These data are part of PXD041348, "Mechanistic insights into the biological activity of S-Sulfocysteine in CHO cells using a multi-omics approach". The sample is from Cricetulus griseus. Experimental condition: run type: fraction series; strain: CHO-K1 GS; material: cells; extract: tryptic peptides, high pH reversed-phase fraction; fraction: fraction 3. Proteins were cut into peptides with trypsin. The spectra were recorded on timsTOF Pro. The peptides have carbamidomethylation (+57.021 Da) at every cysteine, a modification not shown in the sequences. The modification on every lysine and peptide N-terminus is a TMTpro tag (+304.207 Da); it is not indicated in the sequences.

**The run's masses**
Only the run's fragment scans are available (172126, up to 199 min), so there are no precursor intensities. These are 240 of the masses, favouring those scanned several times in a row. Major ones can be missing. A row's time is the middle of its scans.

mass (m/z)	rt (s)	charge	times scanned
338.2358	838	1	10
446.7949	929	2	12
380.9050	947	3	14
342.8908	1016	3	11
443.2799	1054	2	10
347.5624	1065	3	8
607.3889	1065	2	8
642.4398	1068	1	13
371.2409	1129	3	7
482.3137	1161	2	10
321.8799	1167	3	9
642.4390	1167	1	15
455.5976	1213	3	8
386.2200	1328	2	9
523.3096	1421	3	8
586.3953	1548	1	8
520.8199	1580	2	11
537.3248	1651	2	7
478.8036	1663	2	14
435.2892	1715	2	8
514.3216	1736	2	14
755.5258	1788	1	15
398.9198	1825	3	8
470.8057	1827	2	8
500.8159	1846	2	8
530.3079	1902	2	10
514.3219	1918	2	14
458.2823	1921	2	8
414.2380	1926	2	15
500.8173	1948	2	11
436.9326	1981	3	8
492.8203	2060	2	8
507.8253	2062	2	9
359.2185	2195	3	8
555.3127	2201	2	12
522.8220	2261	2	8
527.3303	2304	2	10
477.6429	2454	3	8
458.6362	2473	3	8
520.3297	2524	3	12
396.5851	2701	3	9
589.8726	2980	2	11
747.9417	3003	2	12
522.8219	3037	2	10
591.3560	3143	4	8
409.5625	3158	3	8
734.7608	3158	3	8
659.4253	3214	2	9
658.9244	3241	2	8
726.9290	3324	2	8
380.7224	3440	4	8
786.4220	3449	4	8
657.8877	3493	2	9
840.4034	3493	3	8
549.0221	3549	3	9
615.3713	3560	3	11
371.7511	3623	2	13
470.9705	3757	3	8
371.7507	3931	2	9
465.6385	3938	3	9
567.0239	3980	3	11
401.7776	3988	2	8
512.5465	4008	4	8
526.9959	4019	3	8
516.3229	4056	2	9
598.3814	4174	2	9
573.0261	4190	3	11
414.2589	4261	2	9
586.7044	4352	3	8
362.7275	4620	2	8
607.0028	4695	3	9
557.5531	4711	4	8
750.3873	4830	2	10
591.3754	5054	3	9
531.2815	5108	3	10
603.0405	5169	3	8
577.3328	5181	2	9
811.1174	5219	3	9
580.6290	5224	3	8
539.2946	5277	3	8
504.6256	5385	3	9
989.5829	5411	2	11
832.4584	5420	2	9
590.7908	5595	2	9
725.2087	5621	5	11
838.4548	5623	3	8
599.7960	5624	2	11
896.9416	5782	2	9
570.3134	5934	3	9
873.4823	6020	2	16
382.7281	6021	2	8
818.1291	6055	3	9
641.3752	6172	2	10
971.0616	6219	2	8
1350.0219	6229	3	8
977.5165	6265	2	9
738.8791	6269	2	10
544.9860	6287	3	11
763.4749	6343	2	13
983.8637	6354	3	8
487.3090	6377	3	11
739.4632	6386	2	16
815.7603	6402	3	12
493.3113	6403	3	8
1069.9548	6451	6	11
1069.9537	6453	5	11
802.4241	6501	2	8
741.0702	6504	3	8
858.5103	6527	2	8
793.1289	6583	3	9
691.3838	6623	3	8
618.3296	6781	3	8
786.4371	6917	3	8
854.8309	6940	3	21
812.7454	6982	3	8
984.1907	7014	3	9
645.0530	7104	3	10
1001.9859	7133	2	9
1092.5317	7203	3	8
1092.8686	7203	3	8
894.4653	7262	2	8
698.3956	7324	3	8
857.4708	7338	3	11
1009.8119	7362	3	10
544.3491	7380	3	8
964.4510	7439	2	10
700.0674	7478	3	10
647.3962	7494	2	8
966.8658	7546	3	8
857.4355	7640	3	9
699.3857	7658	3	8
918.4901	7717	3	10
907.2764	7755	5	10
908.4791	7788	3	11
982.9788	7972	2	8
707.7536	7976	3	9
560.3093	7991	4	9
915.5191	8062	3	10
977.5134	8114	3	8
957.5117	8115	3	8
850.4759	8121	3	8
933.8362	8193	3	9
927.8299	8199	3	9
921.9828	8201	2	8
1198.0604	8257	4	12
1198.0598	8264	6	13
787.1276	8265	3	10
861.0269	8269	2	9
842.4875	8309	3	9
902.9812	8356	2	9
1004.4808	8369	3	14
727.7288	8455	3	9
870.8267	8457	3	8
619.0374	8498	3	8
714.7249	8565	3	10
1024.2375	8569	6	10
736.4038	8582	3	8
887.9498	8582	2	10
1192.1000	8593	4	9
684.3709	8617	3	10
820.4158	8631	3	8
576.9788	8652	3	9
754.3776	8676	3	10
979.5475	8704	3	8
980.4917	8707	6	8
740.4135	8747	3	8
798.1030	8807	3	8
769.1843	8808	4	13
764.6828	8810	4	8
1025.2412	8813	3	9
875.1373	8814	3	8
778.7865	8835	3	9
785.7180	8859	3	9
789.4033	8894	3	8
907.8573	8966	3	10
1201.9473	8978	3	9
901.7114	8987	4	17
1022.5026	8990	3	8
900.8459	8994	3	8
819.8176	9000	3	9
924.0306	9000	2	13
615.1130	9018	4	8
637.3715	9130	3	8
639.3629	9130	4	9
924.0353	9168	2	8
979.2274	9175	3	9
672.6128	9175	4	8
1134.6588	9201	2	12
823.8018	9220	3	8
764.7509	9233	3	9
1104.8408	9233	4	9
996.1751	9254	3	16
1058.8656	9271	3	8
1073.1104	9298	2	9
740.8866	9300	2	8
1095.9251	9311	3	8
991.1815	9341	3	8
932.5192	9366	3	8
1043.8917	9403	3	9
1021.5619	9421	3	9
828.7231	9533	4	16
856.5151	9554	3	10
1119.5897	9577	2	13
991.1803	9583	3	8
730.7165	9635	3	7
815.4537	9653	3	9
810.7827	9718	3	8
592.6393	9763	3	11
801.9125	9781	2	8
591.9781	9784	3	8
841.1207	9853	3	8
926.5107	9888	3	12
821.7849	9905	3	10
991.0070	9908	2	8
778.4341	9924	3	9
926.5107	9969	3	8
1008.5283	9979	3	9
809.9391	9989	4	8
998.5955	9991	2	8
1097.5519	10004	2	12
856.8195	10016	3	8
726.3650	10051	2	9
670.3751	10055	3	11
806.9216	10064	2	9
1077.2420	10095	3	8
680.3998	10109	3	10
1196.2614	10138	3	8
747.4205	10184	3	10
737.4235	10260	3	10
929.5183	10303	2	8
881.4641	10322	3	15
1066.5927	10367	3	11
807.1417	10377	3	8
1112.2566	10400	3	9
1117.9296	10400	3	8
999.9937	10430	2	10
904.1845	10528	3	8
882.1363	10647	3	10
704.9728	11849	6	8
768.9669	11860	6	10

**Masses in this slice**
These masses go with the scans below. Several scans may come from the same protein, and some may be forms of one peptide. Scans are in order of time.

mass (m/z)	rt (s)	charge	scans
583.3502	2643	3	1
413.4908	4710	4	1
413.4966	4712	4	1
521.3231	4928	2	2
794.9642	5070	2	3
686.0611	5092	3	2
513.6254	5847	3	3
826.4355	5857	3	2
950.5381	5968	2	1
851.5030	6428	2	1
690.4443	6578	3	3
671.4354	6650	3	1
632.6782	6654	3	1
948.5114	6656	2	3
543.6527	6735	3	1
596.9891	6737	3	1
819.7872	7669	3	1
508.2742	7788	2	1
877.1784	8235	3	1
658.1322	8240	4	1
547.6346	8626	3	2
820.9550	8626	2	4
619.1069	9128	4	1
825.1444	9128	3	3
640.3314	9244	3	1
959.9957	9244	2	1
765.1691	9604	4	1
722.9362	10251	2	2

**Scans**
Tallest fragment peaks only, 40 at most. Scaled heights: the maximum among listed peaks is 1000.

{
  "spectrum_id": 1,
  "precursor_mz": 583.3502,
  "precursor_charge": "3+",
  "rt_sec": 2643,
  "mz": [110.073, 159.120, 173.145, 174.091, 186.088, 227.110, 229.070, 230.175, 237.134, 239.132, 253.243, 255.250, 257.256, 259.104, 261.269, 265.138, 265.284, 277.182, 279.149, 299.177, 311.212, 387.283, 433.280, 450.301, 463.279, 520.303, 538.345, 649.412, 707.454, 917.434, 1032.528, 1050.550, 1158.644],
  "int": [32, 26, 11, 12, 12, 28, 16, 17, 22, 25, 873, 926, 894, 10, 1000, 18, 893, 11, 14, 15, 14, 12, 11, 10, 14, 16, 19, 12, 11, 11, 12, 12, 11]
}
Match: QKTEDSK (90%)
Protein: non-specific serine/threonine protein kinase (Aurka, A0A8C2MAH7)
Annotated peaks:
433.280 b1
538.345 y2

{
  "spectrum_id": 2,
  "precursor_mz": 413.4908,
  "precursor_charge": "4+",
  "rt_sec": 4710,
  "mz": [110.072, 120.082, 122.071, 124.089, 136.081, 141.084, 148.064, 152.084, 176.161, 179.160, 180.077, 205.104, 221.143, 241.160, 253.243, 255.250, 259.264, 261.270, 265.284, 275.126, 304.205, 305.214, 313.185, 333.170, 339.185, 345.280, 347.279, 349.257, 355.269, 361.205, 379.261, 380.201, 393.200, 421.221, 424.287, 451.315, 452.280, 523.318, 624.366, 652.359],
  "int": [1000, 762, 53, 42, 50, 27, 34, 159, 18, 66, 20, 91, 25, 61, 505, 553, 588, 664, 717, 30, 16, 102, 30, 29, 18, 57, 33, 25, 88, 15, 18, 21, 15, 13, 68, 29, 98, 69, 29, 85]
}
Match: FAELHSPNK (90%)
Protein: Cytosolic non-specific dipeptidase (Cndp2, G3I692)
Annotated peaks:
110.072 immonium H
120.082 immonium F
305.214 cleaved tag
424.287 a1
451.315 y1
452.280 b1
523.318 b2
624.366 a3
652.359 b3

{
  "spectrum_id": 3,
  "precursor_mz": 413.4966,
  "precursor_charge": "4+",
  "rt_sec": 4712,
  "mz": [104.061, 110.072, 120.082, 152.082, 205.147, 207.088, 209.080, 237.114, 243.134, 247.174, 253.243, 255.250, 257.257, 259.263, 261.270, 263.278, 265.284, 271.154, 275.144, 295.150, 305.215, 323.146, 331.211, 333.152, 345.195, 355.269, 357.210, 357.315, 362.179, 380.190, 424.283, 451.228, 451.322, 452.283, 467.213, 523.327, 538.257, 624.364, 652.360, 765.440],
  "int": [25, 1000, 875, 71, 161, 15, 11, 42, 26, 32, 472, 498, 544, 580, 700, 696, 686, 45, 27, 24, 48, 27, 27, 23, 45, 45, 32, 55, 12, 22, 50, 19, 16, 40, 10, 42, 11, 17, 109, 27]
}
The same precursor as scan 2 and at about the same time. The peaks in common include that scan's b1, b2, b3 and y1.
Match: FAELHSPNK (85%); something unlisted (15%)
Protein: Cytosolic non-specific dipeptidase (Cndp2, G3I692)
Annotated peaks:
110.072 immonium H
120.082 immonium F
305.215 cleaved tag
380.190 internal ELH
424.283 a1
451.228 internal AELH
451.322 y1
452.283 b1
523.327 b2
624.364 a3
652.360 b3
765.440 b4

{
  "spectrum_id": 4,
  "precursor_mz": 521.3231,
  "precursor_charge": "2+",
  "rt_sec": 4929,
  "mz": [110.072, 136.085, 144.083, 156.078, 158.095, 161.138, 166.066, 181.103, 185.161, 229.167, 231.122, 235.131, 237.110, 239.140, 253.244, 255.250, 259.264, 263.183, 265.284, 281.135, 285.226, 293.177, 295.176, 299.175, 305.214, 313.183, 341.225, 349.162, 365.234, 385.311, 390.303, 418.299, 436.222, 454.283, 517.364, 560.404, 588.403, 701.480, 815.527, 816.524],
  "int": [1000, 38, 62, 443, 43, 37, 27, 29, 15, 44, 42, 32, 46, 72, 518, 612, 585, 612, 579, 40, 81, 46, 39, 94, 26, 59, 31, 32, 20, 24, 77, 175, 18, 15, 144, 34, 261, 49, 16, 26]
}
Match: IVALNAH (98%)
Protein: rRNA 2'-O-methyltransferase fibrillarin isoform X2 (Fbl, A0A061HTZ6)
Annotated peaks:
110.072 immonium H
156.078 y1
305.214 cleaved tag
390.303 a1
418.299 b1
517.364 b2
560.404 a3
588.403 b3
701.480 b4
815.527 b5

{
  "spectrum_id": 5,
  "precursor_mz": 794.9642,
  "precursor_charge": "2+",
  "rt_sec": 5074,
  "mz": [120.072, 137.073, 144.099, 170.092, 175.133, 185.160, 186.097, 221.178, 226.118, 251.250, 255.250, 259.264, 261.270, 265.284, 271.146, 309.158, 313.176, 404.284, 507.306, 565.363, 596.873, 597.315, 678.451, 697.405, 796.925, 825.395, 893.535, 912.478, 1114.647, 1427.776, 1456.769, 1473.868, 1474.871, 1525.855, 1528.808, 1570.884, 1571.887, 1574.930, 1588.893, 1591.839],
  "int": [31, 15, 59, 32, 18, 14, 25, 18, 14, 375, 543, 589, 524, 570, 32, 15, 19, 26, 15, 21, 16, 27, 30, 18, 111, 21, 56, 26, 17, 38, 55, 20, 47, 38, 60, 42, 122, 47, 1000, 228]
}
Match: YEVSQLKN (60%); something unlisted (40%)
Protein: Cytosolic non-specific dipeptidase (Cndp2, G3I692), if the peptide is right
Annotated peaks:
565.363 y2
597.315 b2
678.451 y3
893.535 y5

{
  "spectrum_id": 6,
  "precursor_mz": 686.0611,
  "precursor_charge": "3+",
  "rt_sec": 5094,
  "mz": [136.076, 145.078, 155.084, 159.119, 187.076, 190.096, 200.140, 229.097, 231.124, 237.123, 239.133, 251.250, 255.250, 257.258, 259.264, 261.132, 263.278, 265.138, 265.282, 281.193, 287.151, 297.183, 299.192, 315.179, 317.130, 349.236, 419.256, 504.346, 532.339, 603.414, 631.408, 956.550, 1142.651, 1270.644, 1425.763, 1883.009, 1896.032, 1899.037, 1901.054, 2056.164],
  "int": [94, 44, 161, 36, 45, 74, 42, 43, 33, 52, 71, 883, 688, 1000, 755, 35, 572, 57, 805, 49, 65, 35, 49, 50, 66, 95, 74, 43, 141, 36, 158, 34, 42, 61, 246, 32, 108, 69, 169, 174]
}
Match: NLVPGESVYGEKR (90%)
Protein: rRNA 2'-O-methyltransferase fibrillarin isoform X2 (Fbl, A0A061HTZ6)
Annotated peaks:
136.076 immonium Y
419.256 b1
504.346 a2
532.339 b2
603.414 a3
631.408 b3
956.550 y5
1142.651 y7
1425.763 y10
2056.164 parent

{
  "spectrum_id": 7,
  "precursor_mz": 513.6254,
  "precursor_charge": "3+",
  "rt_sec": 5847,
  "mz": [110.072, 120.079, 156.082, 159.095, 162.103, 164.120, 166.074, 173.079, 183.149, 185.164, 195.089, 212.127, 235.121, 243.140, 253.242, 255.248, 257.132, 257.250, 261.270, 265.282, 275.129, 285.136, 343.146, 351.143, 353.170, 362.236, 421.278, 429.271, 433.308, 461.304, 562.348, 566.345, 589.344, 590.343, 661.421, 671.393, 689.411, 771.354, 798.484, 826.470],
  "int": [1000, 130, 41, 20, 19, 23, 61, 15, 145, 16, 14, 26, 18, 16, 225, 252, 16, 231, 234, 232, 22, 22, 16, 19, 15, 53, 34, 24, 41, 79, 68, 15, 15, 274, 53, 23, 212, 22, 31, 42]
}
Match: unknown

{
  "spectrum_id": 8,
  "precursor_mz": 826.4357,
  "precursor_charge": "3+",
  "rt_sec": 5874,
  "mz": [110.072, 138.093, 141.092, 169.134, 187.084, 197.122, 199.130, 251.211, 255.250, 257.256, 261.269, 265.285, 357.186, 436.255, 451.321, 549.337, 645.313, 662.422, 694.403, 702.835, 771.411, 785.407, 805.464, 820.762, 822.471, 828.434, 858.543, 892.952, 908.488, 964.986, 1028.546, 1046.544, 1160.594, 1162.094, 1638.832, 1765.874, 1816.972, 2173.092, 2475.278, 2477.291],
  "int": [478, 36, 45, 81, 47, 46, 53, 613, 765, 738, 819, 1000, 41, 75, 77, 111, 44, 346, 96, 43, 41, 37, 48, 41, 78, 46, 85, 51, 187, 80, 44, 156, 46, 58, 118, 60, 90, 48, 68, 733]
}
Match: MLLPVGSADDGAHSQNEK (99%)
Protein: Cytosolic non-specific dipeptidase (Cndp2, G3I692)
Annotated peaks:
110.072 immonium H
436.255 b1
451.321 y1
549.337 b2
645.313 y9++
662.422 b3
694.403 y3
702.835 y10++
820.762 parent-NH3+++
822.471 y4
858.543 b5
964.986 y16++
1028.546 y6-H2O
1046.544 y6
1765.874 b15-H2O
2477.291 parent

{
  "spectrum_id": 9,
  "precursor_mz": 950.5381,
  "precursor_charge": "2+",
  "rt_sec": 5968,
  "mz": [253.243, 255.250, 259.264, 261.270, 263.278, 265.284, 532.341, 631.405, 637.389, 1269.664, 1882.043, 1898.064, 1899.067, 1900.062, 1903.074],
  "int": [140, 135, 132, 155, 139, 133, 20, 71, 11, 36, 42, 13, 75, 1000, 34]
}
Against scan 6, this peptide measures about 156.10 Da lighter. The peaks in common include that scan's b2 and b3. Shifted by that mass: that scan's y10 to 1269.664 (y9 here).
Match: NLVPGESVYGEK (90%)
Protein: rRNA 2'-O-methyltransferase fibrillarin isoform X2 (Fbl, A0A061HTZ6)
Annotated peaks:
532.341 b2
631.405 b3
637.389 y3
1269.664 y9
1900.062 parent

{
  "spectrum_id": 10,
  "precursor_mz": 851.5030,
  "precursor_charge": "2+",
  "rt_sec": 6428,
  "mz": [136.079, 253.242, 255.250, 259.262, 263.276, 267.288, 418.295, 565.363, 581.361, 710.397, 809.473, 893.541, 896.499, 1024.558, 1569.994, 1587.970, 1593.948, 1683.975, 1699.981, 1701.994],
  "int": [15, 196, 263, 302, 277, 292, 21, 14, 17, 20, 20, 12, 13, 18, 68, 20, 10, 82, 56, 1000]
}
Match: LYEVSQLKN (90%)
Protein: Cytosolic non-specific dipeptidase (Cndp2, G3I692)
Annotated peaks:
418.295 b1
565.363 y2
581.361 b2
710.397 b3
809.473 b4
893.541 y5
896.499 b5
1024.558 b6
1701.994 parent

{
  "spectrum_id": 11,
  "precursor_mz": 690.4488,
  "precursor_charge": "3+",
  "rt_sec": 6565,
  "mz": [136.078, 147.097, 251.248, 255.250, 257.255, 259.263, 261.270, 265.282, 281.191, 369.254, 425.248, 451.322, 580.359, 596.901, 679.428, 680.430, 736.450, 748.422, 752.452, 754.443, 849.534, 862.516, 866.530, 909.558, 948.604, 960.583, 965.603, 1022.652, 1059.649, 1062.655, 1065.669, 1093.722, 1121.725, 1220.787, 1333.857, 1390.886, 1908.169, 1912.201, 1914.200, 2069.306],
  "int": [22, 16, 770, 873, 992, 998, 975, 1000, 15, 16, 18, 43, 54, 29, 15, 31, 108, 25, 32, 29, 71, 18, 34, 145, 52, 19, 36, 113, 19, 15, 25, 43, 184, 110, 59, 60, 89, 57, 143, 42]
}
Match: GKDIVVLGVEK (90%)
Protein: Proteasome subunit alpha type (Psma7, A0A3L7HJ58)
Annotated peaks:
451.322 y1
580.359 y2
679.428 y3
736.450 y4
849.534 y5
909.558 b3
948.604 y6
1022.652 b4
1093.722 a5
1121.725 b5
1220.787 b6
1333.857 b7
1390.886 b8
2069.306 parent

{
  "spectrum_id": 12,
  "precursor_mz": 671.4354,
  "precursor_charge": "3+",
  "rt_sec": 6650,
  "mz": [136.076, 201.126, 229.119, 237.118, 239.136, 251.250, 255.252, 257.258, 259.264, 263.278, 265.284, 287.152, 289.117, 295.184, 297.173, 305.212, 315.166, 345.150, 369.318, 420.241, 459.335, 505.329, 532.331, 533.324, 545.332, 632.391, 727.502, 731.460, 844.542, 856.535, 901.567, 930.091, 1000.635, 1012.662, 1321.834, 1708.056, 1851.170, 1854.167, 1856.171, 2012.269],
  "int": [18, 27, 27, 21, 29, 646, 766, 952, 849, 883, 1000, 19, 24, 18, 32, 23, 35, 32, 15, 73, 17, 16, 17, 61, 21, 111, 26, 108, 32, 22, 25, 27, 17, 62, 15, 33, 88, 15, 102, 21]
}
Match: DIVVLGVEKK (90%)
Protein: Proteasome subunit alpha type (Psma7, A0A3L7HJ58)
Annotated peaks:
305.212 cleaved tag
420.241 b1
505.329 a2
533.324 b2
632.391 b3
731.460 b4
844.542 b5
901.567 b6
1000.635 b7
1012.662 y3

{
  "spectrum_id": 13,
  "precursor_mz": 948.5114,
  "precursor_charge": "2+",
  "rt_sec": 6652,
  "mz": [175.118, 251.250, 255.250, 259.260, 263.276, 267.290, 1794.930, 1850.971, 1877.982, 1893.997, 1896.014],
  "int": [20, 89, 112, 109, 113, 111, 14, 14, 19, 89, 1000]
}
Match: DNATLLTQVQTTMR (60%); something unlisted (40%)
Protein: Dynactin subunit 2 (Dctn2, A0A9J7F1K3), if the peptide is right
Annotated peaks:
175.118 y1
1896.014 parent

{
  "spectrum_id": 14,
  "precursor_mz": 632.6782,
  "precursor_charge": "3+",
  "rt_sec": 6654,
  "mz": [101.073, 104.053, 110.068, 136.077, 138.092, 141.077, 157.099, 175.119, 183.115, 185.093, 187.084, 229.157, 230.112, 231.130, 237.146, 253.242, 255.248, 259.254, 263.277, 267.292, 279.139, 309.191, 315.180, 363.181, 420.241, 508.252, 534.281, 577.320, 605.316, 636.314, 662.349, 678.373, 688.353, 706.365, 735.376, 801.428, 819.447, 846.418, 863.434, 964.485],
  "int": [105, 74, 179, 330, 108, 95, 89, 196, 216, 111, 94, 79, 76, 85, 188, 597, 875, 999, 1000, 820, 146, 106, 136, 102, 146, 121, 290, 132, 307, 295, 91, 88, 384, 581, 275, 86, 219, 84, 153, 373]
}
Match: DNATLLTQVQTTMR (99%)
Protein: Dynactin subunit 2 (Dctn2, A0A9J7F1K3)
Annotated peaks:
104.053 immonium M
175.119 y1
420.241 b1
508.252 y4
534.281 b2
577.320 a3
605.316 b3
636.314 y5
678.373 a4
688.353 b4-H2O
706.365 b4
735.376 y6
801.428 b5-H2O
819.447 b5
846.418 y7-NH3
863.434 y7
964.485 y8

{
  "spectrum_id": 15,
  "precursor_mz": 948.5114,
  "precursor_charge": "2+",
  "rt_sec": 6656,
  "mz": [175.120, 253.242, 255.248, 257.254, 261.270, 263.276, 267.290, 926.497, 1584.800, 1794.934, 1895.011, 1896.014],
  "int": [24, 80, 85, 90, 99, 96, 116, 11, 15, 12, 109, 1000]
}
Match: DNATLLTQVQTTMR (60%); something unlisted (40%)
Protein: Dynactin subunit 2 (Dctn2, A0A9J7F1K3), if the peptide is right
Annotated peaks:
175.120 y1
1896.014 parent

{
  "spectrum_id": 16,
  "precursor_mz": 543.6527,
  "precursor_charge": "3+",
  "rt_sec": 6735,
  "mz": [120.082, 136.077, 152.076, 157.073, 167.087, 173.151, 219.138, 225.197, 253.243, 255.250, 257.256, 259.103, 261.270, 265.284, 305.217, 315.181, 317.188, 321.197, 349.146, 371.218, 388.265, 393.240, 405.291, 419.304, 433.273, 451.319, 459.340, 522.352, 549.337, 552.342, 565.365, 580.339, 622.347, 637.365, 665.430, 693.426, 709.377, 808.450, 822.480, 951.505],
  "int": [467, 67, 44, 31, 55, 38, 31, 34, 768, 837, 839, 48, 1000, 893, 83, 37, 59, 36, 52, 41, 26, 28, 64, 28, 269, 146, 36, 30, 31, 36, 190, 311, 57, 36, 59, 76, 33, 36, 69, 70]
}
Match: QFLEEINK (99%)
Protein: Tyrosine-protein phosphatase non-receptor type 9 (Ptpn9, A0A9J7FZS5)
Annotated peaks:
120.082 immonium F
305.217 cleaved tag
433.273 b1
451.319 y1
552.342 a2
565.365 y2
580.339 b2
665.430 a3
693.426 b3
822.480 b4
951.505 b5

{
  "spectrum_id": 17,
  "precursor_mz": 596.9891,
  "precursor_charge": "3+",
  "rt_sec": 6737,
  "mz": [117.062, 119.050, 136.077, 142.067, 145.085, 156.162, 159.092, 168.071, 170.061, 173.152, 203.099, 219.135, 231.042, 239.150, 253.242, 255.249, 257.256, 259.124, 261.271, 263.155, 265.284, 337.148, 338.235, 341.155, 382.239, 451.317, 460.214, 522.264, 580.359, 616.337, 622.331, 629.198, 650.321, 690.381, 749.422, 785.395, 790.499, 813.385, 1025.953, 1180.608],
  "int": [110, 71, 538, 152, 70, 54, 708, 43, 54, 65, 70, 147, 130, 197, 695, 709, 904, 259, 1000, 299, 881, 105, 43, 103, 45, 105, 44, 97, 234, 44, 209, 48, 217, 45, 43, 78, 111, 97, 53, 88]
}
Match: CGQYWPLEK (99%)
Protein: Tyrosine-protein phosphatase non-receptor type 9 (Ptpn9, A0A9J7FZS5)
Annotated peaks:
136.077 immonium Y
159.092 immonium W
451.317 y1
522.264 b2
580.359 y2
622.331 a3
650.321 b3
790.499 y4
813.385 b4

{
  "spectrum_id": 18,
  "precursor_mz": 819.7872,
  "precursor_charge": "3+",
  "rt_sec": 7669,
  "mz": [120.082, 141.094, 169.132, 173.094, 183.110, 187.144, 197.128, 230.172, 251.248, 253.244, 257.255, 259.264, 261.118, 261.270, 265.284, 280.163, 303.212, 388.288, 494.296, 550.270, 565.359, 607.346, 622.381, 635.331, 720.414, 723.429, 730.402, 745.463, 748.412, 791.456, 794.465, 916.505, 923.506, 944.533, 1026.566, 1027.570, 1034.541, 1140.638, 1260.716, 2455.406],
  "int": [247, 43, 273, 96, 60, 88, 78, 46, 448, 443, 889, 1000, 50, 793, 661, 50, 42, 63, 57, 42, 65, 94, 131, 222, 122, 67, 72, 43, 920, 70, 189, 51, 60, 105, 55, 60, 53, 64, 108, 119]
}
Match: EGGSIPVTLTFQEATGKN (90%)
Protein: Cytosolic non-specific dipeptidase (Cndp2, G3I692)
Annotated peaks:
120.082 immonium F
565.359 y2
622.381 y3
635.331 b4
720.414 a5
723.429 y4
730.402 b5-H2O
748.412 b5
794.465 y5
923.506 y6
944.533 b7
1027.570 b8-H2O
1034.541 y7-NH3

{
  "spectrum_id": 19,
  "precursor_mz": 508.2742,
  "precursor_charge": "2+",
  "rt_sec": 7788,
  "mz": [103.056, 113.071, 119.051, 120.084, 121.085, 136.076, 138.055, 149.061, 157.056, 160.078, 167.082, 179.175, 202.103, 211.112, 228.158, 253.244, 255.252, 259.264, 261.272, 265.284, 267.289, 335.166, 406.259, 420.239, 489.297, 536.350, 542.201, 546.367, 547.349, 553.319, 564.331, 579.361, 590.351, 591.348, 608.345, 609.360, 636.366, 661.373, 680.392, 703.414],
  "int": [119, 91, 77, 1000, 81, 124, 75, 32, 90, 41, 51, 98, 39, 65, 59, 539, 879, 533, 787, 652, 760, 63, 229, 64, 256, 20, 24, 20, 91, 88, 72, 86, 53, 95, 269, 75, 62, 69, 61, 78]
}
Match: unknown

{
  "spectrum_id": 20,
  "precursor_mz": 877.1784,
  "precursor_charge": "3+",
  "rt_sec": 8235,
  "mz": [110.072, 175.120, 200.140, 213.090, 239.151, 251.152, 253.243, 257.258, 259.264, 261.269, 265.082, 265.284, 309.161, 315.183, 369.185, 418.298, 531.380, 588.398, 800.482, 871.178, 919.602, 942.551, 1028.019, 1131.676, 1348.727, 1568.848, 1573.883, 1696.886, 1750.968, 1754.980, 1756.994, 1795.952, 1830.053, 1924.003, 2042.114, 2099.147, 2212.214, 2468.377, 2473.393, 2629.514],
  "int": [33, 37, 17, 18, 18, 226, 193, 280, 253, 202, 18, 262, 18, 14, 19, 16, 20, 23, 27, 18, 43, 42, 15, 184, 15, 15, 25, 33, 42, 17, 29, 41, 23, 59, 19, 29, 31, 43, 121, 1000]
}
Match: LLGPDAAINLTDPDGALAKR (90%)
Protein: Dynactin subunit 2 (Dctn2, A0A9J7F1K3)
Annotated peaks:
175.120 y1
418.298 b1
531.380 b2
588.398 b3
800.482 b5
871.178 parent-H2O+++
919.602 y6
942.551 b7
1131.676 y8
1830.053 y15
2042.114 y17
2099.147 y18
2212.214 y19
2629.514 parent

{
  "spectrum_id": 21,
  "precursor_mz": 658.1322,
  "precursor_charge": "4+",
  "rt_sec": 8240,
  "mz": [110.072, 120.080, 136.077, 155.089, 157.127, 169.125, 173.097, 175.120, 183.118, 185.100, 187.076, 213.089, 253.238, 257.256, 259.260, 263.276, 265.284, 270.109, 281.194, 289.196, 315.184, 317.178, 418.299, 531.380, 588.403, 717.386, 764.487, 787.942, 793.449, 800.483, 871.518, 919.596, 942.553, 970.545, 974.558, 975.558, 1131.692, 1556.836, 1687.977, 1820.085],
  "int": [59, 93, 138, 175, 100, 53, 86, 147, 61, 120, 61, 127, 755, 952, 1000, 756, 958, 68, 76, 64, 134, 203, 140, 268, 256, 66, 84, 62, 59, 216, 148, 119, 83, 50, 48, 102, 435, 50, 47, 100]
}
The same neutral mass as scan 20, at another charge and at about the same time. The peaks in common include that scan's b1, b2, b3, b5, b7, y1, y6 and y8.
Match: LLGPDAAINLTDPDGALAKR (99%)
Protein: Dynactin subunit 2 (Dctn2, A0A9J7F1K3)
Annotated peaks:
175.120 y1
270.109 internal GPD
418.299 b1
531.380 b2
588.403 b3
787.942 y12++
800.483 b5
871.518 b6
919.596 y6
942.553 b7
1131.692 y8
1687.977 y13

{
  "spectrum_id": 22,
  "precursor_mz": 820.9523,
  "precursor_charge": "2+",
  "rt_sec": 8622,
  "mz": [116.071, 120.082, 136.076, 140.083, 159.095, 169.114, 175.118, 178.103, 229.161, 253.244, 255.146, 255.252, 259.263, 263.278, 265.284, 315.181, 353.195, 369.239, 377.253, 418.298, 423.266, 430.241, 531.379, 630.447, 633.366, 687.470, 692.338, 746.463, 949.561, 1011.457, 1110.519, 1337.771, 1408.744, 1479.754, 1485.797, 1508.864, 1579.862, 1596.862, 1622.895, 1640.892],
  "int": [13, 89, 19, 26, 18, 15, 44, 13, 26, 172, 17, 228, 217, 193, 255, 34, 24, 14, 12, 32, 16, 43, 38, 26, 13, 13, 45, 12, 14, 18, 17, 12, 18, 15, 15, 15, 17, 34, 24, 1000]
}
Match: LIVGFDFDGTPR (90%)
Protein: Proteasome subunit alpha type (Psma7, A0A3L7HJ58)
Annotated peaks:
120.082 immonium F
175.118 y1
255.146 y2-NH3
418.298 b1
430.241 y4
531.379 b2
630.447 b3
687.470 b4
692.338 y6
949.561 b6
1011.457 y9
1110.519 y10
1640.892 parent

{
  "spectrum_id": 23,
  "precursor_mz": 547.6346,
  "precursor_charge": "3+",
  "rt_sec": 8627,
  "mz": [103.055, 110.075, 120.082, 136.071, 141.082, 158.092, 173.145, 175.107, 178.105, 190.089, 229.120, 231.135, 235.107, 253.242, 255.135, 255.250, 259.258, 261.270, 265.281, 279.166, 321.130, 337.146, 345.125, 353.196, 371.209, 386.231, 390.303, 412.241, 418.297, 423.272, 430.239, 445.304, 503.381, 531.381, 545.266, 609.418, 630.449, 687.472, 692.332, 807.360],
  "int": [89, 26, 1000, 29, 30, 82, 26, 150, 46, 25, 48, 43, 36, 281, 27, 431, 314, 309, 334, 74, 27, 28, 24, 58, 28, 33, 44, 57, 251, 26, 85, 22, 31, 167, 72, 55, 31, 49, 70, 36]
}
Same neutral mass as scan 22, in a different charge state and at about the same time. Shared peaks include that scan's b1, b2, b3, b4, y4 and y6.
Match: LIVGFDFDGTPR (99%)
Protein: Proteasome subunit alpha type (Psma7, A0A3L7HJ58)
Annotated peaks:
120.082 immonium F
158.092 y1-NH3
178.105 y3-H2O++
390.303 a1
418.297 b1
430.239 y4
503.381 a2
531.381 b2
545.266 y5
630.449 b3
687.472 b4
692.332 y6
807.360 y7

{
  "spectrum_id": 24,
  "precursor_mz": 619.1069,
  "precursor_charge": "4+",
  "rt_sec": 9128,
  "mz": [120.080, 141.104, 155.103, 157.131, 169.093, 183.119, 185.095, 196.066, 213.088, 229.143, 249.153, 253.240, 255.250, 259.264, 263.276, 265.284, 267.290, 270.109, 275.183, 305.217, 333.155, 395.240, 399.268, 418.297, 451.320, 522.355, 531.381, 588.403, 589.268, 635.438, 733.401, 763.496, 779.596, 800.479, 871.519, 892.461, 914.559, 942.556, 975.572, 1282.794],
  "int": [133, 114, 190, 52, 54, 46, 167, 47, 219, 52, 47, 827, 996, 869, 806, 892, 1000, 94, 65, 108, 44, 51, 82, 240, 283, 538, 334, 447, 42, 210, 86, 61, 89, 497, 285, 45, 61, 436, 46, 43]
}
Compared with scan 21, the neutral mass is about 156.10 Da lighter. Recurring here: scan 21's b1, b2, b3, b5, b6 and b7. Moved by the same mass: that scan's y6 to 763.496 (y5 here), y8 to 975.572 (y7 here).
Match: LLGPDAAINLTDPDGALAK (99%)
Protein: Dynactin subunit 2 (Dctn2, A0A9J7F1K3)
Annotated peaks:
270.109 internal GPD
418.297 b1
451.320 y1
522.355 y2
531.381 b2
588.403 b3
635.438 y3
763.496 y5
800.479 b5
871.519 b6
914.559 a7
942.556 b7
975.572 y7

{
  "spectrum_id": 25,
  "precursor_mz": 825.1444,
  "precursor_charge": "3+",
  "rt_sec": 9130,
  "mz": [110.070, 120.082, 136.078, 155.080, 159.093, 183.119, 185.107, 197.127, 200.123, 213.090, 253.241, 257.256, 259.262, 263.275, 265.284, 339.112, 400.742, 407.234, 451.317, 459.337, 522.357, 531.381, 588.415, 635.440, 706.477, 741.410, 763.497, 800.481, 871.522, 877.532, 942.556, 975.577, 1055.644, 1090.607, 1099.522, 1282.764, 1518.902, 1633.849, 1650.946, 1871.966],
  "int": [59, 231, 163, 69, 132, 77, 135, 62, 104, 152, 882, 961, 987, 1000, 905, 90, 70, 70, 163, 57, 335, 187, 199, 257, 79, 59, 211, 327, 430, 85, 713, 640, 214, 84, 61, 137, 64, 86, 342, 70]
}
The same neutral mass as scan 24, in a different charge state and at about the same time. Shared peaks include scan 24's b5, b6, b7, y1, y2, y3, y5 and y7.
Match: LLGPDAAINLTDPDGALAK (99%)
Protein: Dynactin subunit 2 (Dctn2, A0A9J7F1K3)
Annotated peaks:
451.317 y1
522.357 y2
531.381 b2
635.440 y3
706.477 y4
763.497 y5
800.481 b5
871.522 b6
942.556 b7
975.577 y7
1055.644 b8
1090.607 y8
1282.764 b10

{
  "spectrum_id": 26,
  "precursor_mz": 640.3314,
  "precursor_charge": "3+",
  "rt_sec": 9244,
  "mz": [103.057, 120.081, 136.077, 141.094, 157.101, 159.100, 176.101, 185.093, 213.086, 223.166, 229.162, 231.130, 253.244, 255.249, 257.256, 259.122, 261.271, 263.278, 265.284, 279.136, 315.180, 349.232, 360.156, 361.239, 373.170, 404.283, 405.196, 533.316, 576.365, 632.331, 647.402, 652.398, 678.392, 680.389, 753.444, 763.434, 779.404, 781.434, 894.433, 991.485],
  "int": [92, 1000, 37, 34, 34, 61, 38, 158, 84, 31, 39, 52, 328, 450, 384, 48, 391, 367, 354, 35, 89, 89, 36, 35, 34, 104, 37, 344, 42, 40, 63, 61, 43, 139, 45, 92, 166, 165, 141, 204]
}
Match: VEFTFPDFVTEGAR (99%)
Protein: non-specific serine/threonine protein kinase (Aurka, A0A8C2MAH7)
Annotated peaks:
120.081 immonium F
185.093 internal PD-CO
213.086 internal PD
360.156 internal FPD
404.283 b1
533.316 b2
632.331 y6
652.398 a3
680.389 b3
753.444 a4
763.434 b4-H2O
779.404 y7
781.434 b4
894.433 y8
991.485 y9

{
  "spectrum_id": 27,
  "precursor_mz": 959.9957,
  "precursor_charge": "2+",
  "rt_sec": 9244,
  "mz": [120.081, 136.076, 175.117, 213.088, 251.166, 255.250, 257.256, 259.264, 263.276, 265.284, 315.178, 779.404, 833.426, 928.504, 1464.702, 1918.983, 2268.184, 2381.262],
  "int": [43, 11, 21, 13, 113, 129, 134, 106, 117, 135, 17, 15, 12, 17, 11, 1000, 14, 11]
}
Match: VEFTFPDFVTEGAR (60%); something unlisted (40%)
Protein: non-specific serine/threonine protein kinase (Aurka, A0A8C2MAH7), if the peptide is right
Annotated peaks:
120.081 immonium F
175.117 y1
779.404 y7
928.504 b5
1918.983 parent

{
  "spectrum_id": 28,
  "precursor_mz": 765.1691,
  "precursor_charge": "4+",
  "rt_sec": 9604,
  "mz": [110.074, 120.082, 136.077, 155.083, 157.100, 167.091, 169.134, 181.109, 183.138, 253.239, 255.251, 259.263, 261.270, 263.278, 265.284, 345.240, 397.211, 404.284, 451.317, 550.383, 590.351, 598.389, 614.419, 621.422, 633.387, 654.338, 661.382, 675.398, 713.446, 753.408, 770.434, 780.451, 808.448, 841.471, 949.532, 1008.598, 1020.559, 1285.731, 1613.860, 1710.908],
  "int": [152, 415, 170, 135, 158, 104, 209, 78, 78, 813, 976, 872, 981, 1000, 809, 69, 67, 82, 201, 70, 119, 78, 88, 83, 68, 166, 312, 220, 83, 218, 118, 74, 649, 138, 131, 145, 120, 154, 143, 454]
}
Match: CSPHWVSGSRGTNQRPRAPGIK as its M+1 isotope (25%); AITVFSPDGHLFQVEYAQEAVK (15%); something unlisted (60%)
The fragments do not clearly separate these candidates.
Annotated peaks for the leading candidate:
110.074 immonium H
451.317 y1
621.422 y3
Further peaks fit a co-eluting peptide: VEGAFPVTMLPGDGVGPELMHAVK (4+), giving b3 590.351, b4 661.382, b5 808.448, y9 1285.731, y13 1613.860, y14 1710.908

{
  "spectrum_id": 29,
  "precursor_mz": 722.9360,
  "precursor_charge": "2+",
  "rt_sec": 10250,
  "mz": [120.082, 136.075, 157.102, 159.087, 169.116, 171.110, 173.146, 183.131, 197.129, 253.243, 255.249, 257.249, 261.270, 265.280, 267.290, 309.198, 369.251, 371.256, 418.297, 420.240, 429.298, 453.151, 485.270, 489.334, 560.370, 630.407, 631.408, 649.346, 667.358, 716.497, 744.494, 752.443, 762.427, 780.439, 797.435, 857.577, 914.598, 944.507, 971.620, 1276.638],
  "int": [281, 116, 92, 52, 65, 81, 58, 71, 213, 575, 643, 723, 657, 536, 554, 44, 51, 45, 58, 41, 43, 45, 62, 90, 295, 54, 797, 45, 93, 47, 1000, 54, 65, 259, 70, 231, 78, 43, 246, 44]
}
Match: LAAAILGGVDQI (99%)
Protein: rRNA 2'-O-methyltransferase fibrillarin isoform X2 (Fbl, A0A061HTZ6)
Annotated peaks:
369.251 internal AAIL
418.297 b1
489.334 b2
560.370 b3
631.408 b4
716.497 a5
744.494 b5
797.435 y8-NH3
857.577 b6
914.598 b7
971.620 b8

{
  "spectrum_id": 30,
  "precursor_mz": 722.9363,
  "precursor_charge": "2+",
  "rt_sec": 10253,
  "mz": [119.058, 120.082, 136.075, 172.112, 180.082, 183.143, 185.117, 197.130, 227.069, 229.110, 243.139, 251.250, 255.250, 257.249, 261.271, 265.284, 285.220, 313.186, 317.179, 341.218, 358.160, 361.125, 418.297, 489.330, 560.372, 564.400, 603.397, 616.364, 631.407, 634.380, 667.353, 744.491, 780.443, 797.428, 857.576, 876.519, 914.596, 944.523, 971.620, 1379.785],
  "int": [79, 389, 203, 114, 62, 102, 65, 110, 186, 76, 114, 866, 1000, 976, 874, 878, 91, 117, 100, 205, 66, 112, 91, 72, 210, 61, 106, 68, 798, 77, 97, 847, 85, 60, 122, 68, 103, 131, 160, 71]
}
Same precursor as scan 29 and at about the same time. Shared peaks include that scan's b1, b2, b3, b4, b5, b6, b7 and b8.
Match: LAAAILGGVDQI (99%)
Protein: rRNA 2'-O-methyltransferase fibrillarin isoform X2 (Fbl, A0A061HTZ6)
Annotated peaks:
341.218 internal ILGG
358.160 y3-NH3
418.297 b1
489.330 b2
560.372 b3
631.407 b4
744.491 b5
857.576 b6
914.596 b7
971.620 b8

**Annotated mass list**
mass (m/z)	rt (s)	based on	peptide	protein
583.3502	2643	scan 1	QKTEDSK	Aurka
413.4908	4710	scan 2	FAELHSPNK	Cndp2
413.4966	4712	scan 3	FAELHSPNK	Cndp2
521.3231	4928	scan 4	IVALNAH	Fbl
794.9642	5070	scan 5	YEVSQLKN (uncertain)	Cndp2, if the peptide is right
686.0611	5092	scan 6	NLVPGESVYGEKR	Fbl
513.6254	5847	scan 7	unassigned	-
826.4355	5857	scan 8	MLLPVGSADDGAHSQNEK	Cndp2
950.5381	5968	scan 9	NLVPGESVYGEK	Fbl
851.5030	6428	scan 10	LYEVSQLKN	Cndp2
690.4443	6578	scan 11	GKDIVVLGVEK	Psma7
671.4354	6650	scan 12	DIVVLGVEKK	Psma7
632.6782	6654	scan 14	DNATLLTQVQTTMR	Dctn2
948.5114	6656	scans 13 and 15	DNATLLTQVQTTMR (uncertain)	Dctn2, if the peptide is right
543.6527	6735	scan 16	QFLEEINK	Ptpn9
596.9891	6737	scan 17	CGQYWPLEK	Ptpn9
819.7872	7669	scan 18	EGGSIPVTLTFQEATGKN	Cndp2
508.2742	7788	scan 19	unassigned	-
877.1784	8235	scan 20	LLGPDAAINLTDPDGALAKR	Dctn2
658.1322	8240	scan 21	LLGPDAAINLTDPDGALAKR	Dctn2
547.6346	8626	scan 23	LIVGFDFDGTPR	Psma7
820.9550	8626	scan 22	LIVGFDFDGTPR	Psma7
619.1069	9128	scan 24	LLGPDAAINLTDPDGALAK	Dctn2
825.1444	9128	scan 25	LLGPDAAINLTDPDGALAK	Dctn2
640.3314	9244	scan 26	VEFTFPDFVTEGAR	Aurka
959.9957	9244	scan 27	VEFTFPDFVTEGAR (uncertain)	Aurka, if the peptide is right
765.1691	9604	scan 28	CSPHWVSGSRGTNQRPRAPGIK as its M+1 isotope (only a guess)	-
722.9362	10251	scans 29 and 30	LAAAILGGVDQI	Fbl

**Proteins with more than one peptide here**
- Scans 1 and 26: 2 peptides of non-specific serine/threonine protein kinase (Aurka, A0A8C2MAH7). These scans cover residues 128-134 and 354-367 of its 414 residues. Scan 27 may belong here too.
- Scans 2, 3, 8, 10 and 18: 4 peptides of Cytosolic non-specific dipeptidase (Cndp2, G3I692). These scans cover residues 365-373, 414-431, 433-450 and 467-475 of its 475 residues. Scan 5 may belong here too.
- Scans 4, 6, 9, 29 and 30: 4 peptides of rRNA 2'-O-methyltransferase fibrillarin isoform X2 (Fbl, A0A061HTZ6). These scans cover residues 119-131, 153-164 and 254-260 of its 330 residues.
- Scans 11, 12, 22 and 23: 3 peptides of Proteasome subunit alpha type (Psma7, A0A3L7HJ58). These scans cover residues 37-48 and 132-143 of its 248 residues.
- Scans 14, 20, 21, 24 and 25: 3 peptides of Dynactin subunit 2 (Dctn2, A0A9J7F1K3). These scans cover residues 159-178 and 369-382 of its 404 residues. Scans 13 and 15 may belong here too.
- Scans 16 and 17: 2 peptides of Tyrosine-protein phosphatase non-receptor type 9 (Ptpn9, A0A9J7FZS5). These scans cover residues 33-40 and 420-428 of its 601 residues.